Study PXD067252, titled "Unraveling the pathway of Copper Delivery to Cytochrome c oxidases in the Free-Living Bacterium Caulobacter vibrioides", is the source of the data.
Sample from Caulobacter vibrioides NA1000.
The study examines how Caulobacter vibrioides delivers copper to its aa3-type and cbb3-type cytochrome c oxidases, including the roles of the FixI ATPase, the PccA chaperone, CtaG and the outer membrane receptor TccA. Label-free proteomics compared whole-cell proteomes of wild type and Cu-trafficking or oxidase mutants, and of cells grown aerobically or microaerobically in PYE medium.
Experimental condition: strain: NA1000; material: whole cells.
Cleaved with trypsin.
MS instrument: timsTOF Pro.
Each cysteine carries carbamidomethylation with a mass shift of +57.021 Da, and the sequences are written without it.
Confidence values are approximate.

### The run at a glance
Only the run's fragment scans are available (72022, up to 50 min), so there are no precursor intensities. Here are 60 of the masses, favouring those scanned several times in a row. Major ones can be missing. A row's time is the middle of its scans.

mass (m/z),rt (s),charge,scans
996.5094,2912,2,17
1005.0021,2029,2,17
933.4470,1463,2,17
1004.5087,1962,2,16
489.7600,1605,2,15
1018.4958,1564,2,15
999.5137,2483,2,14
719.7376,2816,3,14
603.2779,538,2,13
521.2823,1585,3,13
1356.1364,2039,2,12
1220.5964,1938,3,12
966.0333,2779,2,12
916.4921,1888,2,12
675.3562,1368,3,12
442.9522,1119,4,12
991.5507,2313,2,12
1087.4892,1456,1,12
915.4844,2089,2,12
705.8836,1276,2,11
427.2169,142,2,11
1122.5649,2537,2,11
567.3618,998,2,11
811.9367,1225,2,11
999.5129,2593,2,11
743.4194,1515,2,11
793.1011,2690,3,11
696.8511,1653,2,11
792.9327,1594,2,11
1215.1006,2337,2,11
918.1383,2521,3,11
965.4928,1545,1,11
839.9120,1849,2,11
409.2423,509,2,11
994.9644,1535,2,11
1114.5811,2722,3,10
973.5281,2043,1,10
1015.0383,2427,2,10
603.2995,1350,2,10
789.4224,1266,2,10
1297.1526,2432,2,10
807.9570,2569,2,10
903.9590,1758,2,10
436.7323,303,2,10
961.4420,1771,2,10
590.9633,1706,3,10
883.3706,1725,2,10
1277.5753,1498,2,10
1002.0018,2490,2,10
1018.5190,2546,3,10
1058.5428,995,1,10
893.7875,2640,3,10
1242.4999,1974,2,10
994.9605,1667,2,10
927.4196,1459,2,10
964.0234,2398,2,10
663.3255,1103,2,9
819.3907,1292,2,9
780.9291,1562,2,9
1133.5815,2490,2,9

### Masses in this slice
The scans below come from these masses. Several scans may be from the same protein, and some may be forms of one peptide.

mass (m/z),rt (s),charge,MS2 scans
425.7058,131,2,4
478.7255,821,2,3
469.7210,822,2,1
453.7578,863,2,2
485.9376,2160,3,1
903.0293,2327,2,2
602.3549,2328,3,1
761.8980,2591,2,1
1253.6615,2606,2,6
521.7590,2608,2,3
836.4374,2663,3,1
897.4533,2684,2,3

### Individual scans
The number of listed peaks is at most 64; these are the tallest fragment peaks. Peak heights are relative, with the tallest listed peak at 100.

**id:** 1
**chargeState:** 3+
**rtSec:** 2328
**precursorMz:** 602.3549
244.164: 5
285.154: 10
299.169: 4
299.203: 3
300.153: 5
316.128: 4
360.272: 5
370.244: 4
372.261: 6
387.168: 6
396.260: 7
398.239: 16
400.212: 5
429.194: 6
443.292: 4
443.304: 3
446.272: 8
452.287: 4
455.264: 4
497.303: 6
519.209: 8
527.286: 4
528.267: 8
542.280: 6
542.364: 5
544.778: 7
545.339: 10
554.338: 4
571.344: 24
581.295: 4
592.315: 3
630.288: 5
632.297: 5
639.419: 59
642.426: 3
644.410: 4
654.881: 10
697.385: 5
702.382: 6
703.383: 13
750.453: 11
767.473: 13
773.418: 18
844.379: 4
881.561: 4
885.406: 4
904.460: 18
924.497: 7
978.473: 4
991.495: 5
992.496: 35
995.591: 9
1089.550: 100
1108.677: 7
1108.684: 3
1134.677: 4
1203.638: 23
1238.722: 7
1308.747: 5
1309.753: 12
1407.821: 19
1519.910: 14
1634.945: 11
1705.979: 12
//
Candidates, best first:
- VANLVAELDIQPVAKPK - 0.99
From: DNA ligase (ligA, B8H5Y7)
Labelled peaks:
- 244.164: y2
- 285.154: b3
- 299.169: int(ANL)
- 300.153: int(VAE)
- 370.244: a4
- 372.261: y3
- 396.260: int(PVAK)
- 398.239: b4
- 429.194: int(AELD)
- 443.292: y4
- 497.303: b5
- 542.364: y5
- 639.419: y6
- 654.881: y12²⁺
- 697.385: b7
- 750.453: y7-NH3
- 767.473: y7
- 995.591: y9
- 1108.677: y10
- 1308.747: y12
- 1407.821: y13
- 1634.945: y15
- 1705.979: y16
Likely also present: IPSMAMPDLVK/2 at m/z 601.32, with y5 571.344, y6 702.382, y7 773.418, y8 904.460, y9 991.495

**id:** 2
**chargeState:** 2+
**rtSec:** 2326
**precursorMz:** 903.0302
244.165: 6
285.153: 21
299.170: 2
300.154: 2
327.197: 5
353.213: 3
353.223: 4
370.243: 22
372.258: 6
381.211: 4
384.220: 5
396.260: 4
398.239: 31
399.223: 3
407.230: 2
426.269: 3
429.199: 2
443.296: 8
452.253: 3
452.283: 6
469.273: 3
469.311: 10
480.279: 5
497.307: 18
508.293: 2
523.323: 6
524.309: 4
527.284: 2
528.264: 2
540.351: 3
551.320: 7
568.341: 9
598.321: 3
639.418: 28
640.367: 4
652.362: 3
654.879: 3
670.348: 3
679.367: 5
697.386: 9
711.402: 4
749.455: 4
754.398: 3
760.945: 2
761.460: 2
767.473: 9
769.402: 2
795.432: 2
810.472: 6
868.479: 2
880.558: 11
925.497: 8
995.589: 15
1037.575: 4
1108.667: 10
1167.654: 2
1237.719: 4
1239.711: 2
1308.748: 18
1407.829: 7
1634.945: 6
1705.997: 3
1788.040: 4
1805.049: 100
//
Same neutral mass as scan 1, at another charge and at about the same time. The peaks in common include that scan's y7, y9, y10, y12, y12²⁺, y13, y15 and y16.
Candidates, best first:
- VANLVAELDIQPVAKPK - 0.99
From: DNA ligase (ligA, B8H5Y7)
Labelled peaks:
- 244.165: y2
- 285.153: b3
- 299.170: int(ANL)
- 300.154: int(VAE)
- 370.243: a4
- 372.258: y3
- 381.211: b4-NH3
- 396.260: int(PVAK)
- 398.239: b4
- 426.269: y4-NH3
- 429.199: int(AELD)
- 443.296: y4
- 469.311: a5
- 480.279: b5-NH3
- 497.307: b5
- 540.351: a6
- 551.320: b6-NH3
- 568.341: b6
- 639.418: y6
- 654.879: y12²⁺
- 697.386: b7
- 760.945: y14²⁺
- 767.473: y7
- 810.472: b8
- 880.558: y8
- 925.497: b9
- 995.589: y9
- 1108.667: y10
- 1237.719: y11
- 1308.748: y12
- 1407.829: y13
- 1634.945: y15
- 1705.997: y16
- 1805.049: precursor

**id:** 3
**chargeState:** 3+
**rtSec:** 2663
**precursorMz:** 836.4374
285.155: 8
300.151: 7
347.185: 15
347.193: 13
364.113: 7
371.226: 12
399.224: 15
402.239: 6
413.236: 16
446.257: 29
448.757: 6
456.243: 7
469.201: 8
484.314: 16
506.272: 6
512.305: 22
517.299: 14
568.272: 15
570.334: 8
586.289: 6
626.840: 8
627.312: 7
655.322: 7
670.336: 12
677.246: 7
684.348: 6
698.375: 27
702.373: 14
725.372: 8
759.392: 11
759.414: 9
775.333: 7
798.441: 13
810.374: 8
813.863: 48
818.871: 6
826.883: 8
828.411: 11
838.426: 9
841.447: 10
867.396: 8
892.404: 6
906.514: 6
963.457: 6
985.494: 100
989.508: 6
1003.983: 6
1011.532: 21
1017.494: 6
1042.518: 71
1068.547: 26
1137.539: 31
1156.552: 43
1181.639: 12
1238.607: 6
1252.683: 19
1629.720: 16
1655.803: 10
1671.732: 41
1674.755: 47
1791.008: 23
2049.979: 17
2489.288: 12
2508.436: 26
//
Candidates, best first:
- VGELIGEVVN[Deamidated]GLAVNGPEGNAAVEAK - 0.98
From: Serine hydroxymethyltransferase (glyA, Q9A8J6)
Labelled peaks:
- 285.155: int(AVN)
- 347.193: y3
- 371.226: a4
- 399.224: b4
- 413.236: int(GELI)
- 446.257: y4
- 469.201: int(PEGNA)
- 484.314: a5
- 512.305: b5
- 517.299: y5
- 570.334: y6-H2O
- 655.322: y14-NH3²⁺
- 698.375: b7
- 702.373: y7
- 759.392: y8
- 985.494: y10
- 989.508: y21-H2O²⁺
- 1011.532: b10
- 1042.518: y11
- 1068.547: b11
- 1156.552: y12
- 1181.639: b12
- 1238.607: y13-NH3
- 1252.683: b13

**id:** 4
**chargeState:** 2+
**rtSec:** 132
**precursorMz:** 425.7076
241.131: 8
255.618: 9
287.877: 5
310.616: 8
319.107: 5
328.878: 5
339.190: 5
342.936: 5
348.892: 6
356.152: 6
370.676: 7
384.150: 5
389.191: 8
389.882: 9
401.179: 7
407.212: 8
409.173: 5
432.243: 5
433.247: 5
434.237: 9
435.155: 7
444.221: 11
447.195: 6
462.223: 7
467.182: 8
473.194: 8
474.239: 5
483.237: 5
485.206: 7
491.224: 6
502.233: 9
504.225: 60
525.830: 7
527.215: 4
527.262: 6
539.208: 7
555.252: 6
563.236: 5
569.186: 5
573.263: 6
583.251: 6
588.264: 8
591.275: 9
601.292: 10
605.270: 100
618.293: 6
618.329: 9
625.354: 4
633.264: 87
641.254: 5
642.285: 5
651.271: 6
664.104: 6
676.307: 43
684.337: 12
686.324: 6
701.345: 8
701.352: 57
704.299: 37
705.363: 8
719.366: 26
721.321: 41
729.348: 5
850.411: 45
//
Candidates, best first:
- MTRDEAK - 0.99
From: DNA ligase (ligA, B8H5Y7)
Labelled peaks:
- 389.191: b3
- 401.179: int(RDE)
- 462.223: y4
- 504.225: b4
- 601.292: y5-NH3
- 605.270: a5
- 618.329: y5
- 633.264: b5
- 676.307: a6
- 701.352: y6-H2O
- 704.299: b6
- 719.366: y6
- 850.411: precursor

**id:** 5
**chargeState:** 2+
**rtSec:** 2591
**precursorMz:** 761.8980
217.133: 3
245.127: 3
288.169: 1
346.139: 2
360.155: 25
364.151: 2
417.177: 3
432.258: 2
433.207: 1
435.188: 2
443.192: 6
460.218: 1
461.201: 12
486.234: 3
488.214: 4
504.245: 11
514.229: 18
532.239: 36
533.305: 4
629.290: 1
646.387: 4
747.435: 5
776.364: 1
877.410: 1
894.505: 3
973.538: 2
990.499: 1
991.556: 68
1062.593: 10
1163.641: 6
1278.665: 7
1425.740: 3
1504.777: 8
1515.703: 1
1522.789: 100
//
Candidates, best first:
- PFDTAPFTITSGIR - 0.99
From: Serine hydroxymethyltransferase (glyA, Q9A8J6)
Labelled peaks:
- 217.133: a2
- 245.127: b2
- 346.139: int(FDT-H2O)
- 360.155: b3
- 364.151: int(FDT)
- 432.258: y4
- 433.207: a4
- 435.188: int(FDTA)
- 443.192: b4-H2O
- 461.201: b4
- 504.245: a5
- 514.229: b5-H2O
- 532.239: b5
- 533.305: y5
- 629.290: b6
- 646.387: y6
- 747.435: y7
- 776.364: b7
- 877.410: b8
- 894.505: y8
- 973.538: y9-H2O
- 990.499: b9
- 991.556: y9
- 1062.593: y10
- 1163.641: y11
- 1278.665: y12
- 1425.740: y13
- 1522.789: precursor

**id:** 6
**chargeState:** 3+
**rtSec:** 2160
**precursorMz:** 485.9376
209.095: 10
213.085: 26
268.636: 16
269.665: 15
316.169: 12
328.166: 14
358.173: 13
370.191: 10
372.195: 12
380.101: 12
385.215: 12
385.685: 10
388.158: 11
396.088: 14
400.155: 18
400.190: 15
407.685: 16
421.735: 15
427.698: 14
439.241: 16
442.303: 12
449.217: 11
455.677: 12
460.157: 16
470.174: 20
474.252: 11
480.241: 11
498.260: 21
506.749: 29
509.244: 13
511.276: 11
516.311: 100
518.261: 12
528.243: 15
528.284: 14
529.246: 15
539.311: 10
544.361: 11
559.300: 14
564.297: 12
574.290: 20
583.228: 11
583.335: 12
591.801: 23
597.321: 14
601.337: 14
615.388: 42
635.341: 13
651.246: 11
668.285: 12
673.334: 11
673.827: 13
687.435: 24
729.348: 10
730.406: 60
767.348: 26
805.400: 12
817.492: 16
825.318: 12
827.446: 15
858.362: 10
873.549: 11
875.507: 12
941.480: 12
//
Candidates, best first:
- LKGSGWPDVIEVR - 0.90
From: DNA ligase (ligA, B8H5Y7)
Labelled peaks:
- 385.215: y3-H2O
- 388.158: int(GSGW)
- 498.260: y8-H2O²⁺
- 516.311: y4
- 591.801: b11²⁺
- 615.388: y5
- 730.406: y6
- 827.446: y7

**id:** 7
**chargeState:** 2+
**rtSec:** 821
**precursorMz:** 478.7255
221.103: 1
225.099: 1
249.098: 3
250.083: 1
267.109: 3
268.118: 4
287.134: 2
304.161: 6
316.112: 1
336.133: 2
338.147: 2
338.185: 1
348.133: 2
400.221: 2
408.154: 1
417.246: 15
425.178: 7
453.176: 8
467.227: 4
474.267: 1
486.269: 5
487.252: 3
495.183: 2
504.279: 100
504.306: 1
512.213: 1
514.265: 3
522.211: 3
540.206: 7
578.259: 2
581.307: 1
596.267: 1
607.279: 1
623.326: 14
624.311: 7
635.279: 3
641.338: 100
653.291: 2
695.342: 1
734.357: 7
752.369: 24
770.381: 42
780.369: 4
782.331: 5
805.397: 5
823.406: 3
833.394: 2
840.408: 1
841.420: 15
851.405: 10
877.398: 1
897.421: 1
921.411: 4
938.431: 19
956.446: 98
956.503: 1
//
Candidates, best first:
- DAEHSLER - 0.99
From: Serine hydroxymethyltransferase (glyA, Q9A8J6)
Labelled peaks:
- 225.099: int(HS)
- 249.098: int(EH-H2O)
- 267.109: int(EH)
- 287.134: y2-NH3
- 304.161: y2
- 316.112: b3
- 338.147: int(AEH)
- 338.185: int(HSL)
- 400.221: y3-NH3
- 417.246: y3
- 425.178: a4
- 453.176: b4
- 467.227: int(EHSL)
- 486.269: y4-H2O
- 487.252: y4-NH3
- 504.279: y4
- 512.213: a5
- 540.206: b5
- 623.326: y5-H2O
- 624.311: y5-NH3
- 635.279: b6-H2O
- 641.338: y5
- 653.291: b6
- 752.369: y6-H2O
- 770.381: y6
- 782.331: b7
- 823.406: y7-H2O
- 841.420: y7
- 956.446: precursor

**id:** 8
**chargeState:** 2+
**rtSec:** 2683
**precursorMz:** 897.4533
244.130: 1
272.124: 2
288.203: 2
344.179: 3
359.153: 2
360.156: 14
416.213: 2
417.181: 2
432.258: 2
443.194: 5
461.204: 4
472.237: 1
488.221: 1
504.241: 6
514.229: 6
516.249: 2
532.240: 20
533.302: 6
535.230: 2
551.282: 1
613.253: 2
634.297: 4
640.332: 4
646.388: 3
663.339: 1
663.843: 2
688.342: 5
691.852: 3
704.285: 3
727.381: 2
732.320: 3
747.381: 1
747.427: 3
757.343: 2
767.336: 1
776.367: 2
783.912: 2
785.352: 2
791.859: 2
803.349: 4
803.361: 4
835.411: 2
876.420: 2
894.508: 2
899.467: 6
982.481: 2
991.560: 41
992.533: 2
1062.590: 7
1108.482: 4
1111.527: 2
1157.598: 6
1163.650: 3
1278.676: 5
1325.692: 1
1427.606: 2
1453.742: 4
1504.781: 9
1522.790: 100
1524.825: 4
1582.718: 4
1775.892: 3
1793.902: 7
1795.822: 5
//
Relative to scan 5, this peptide measures about 271.11 Da heavier. Shared peaks include scan 5's y5, y6, y7, y8, y9, y10, y11 and y12. Shifted by that mass: scan 5's b2 to 516.249 (b5 here), b4 to 732.320 (b7 here), b5 to 803.361 (b8 here).
Candidates, best first:
- N[Deamidated]GVPFDTAPFTITSGIR - 0.95
From: Serine hydroxymethyltransferase (glyA, Q9A8J6)
Labelled peaks:
- 244.130: a3
- 272.124: b3
- 288.203: y2
- 360.156: int(PFD)
- 432.258: y4
- 461.204: int(PFDT)
- 516.249: b5
- 532.240: int(PFDTA)
- 533.302: y5
- 613.253: b6-H2O
- 646.388: y6
- 732.320: b7
- 747.427: y7
- 785.352: b8-H2O
- 803.361: b8
- 894.508: y8
- 991.560: y9
- 1062.590: y10
- 1163.650: y11
- 1278.676: y12
- 1504.781: y14-H2O
- 1522.790: y14
- 1793.902: precursor

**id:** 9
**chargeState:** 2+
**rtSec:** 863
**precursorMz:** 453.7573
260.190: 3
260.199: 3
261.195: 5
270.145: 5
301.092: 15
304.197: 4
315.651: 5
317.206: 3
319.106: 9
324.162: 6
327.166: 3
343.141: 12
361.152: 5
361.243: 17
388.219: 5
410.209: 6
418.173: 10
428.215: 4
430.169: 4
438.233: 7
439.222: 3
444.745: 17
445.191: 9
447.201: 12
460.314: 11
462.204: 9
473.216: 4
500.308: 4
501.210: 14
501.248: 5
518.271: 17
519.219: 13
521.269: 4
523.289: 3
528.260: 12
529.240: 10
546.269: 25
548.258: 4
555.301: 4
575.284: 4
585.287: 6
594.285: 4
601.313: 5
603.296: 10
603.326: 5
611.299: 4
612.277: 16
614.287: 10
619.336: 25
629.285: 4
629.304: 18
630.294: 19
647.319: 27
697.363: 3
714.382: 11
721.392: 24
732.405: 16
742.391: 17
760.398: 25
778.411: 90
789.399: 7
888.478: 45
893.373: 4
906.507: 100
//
Candidates, best first:
- KGTCVTIK - 0.99
From: Conserved hypothetical membrane protein (CCNA_03363, A0A0H3CD27)
Labelled peaks:
- 260.199: y2
- 270.145: b3-NH3
- 315.651: b6-NH3²⁺
- 319.106: int(GTC)
- 324.162: b6²⁺
- 343.141: int(TCV-H2O)
- 361.152: int(TCV)
- 361.243: y3
- 418.173: int(GTCV)
- 430.169: b4-NH3
- 444.745: precursor-H2O²⁺
- 447.201: b4
- 460.314: y4
- 462.204: int(TCVT)
- 518.271: a5
- 528.260: b5-H2O
- 529.240: b5-NH3
- 546.269: b5
- 629.304: b6-H2O
- 630.294: b6-NH3
- 647.319: b6
- 721.392: y6
- 732.405: a7
- 742.391: b7-H2O
- 760.398: b7
- 778.411: y7
- 906.507: precursor

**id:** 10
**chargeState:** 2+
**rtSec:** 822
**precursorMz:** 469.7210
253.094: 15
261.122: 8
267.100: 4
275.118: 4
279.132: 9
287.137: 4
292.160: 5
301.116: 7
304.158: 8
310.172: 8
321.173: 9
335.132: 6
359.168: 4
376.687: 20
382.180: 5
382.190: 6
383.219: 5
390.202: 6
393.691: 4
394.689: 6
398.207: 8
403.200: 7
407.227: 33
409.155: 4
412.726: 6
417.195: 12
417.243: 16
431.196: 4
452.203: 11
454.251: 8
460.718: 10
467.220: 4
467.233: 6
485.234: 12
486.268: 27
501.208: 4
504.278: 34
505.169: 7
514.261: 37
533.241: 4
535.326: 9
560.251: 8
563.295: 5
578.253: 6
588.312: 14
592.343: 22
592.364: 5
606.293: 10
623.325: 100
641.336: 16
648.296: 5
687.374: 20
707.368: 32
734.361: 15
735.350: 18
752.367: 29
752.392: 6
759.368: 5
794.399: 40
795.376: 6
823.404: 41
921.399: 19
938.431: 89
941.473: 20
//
Candidates, best first: no confident match

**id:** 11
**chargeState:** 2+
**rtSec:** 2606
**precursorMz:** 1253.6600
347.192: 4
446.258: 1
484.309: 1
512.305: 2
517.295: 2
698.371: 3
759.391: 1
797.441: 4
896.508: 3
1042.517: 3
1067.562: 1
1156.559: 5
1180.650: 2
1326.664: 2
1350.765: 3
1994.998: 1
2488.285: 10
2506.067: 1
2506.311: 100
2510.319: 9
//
Relative to scan 3, the neutral mass is about 0.98 Da lighter. Shared peaks include scan 3's b5, b7, y3, y4, y5, y8, y11 and y12. Moved by the same mass: scan 3's b11 to 1067.562, b12 to 1180.650.
Candidates, best first:
- VGELIGEVVNGLAVNGPEGNAAVEAK - 0.90
From: Serine hydroxymethyltransferase (glyA, Q9A8J6)
Labelled peaks:
- 347.192: y3
- 446.258: y4
- 484.309: a5
- 512.305: b5
- 517.295: y5
- 698.371: b7
- 759.391: y8
- 797.441: b8
- 896.508: b9
- 1042.517: y11
- 1067.562: b11
- 1156.559: y12
- 1180.650: b12
- 1326.664: y14
- 1350.765: b14
- 1994.998: y21
- 2506.311: precursor

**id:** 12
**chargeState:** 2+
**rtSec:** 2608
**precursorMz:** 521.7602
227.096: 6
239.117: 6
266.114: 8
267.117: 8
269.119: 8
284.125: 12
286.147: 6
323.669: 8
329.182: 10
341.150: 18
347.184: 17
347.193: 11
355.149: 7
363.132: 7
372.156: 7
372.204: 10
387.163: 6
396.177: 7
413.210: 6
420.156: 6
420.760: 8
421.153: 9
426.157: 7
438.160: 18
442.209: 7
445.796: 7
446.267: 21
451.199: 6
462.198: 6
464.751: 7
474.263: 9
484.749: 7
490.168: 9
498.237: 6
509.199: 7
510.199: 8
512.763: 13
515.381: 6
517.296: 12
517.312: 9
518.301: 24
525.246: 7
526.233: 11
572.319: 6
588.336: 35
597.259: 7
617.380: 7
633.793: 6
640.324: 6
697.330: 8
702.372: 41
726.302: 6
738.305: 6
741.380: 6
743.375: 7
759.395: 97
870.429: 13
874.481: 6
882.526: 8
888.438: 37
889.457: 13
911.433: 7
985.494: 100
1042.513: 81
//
Against scan 11, the neutral mass is about 1463.80 Da lighter. Shared peaks include that scan's y3, y4, y5 and y8.
Candidates, best first:
- GPEGNAAVEAK - 0.99
From: Serine hydroxymethyltransferase (glyA, Q9A8J6)
Labelled peaks:
- 266.114: b3-H2O
- 284.125: b3
- 329.182: y3-H2O
- 341.150: b4
- 347.193: y3
- 438.160: b5-NH3
- 446.267: y4
- 509.199: b6-NH3
- 512.763: precursor-H2O²⁺
- 517.296: y5
- 526.233: b6
- 588.336: y6
- 597.259: b7
- 702.372: y7
- 741.380: y8-H2O
- 759.395: y8
- 870.429: y9-H2O
- 888.438: y9
- 985.494: y10
- 1042.513: precursor

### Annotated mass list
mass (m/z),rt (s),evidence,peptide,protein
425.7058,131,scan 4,MTRDEAK,ligA
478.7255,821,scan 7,DAEHSLER,glyA
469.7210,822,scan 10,unlabelled,-
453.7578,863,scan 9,KGTCVTIK,Conserved hypothetical membrane protein (A0A0H3CD27)
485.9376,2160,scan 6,LKGSGWPDVIEVR,ligA
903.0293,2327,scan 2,VANLVAELDIQPVAKPK,ligA
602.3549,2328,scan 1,VANLVAELDIQPVAKPK,ligA
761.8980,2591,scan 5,PFDTAPFTITSGIR,glyA
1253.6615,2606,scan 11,VGELIGEVVNGLAVNGPEGNAAVEAK,glyA
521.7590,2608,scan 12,GPEGNAAVEAK,glyA
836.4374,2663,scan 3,VGELIGEVVN[Deamidated]GLAVNGPEGNAAVEAK,glyA
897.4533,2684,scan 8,N[Deamidated]GVPFDTAPFTITSGIR,glyA

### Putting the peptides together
- Scans 1, 2, 4 and 6: 3 peptides of DNA ligase (ligA, B8H5Y7). These scans cover residues 171-183, 689-705 and 724-730 of its 783 residues.
- Scans 3, 5, 7, 8, 11 and 12: 5 peptides of Serine hydroxymethyltransferase (glyA, Q9A8J6). These scans cover residues 338-345, 353-369 and 388-413 of its 429 residues.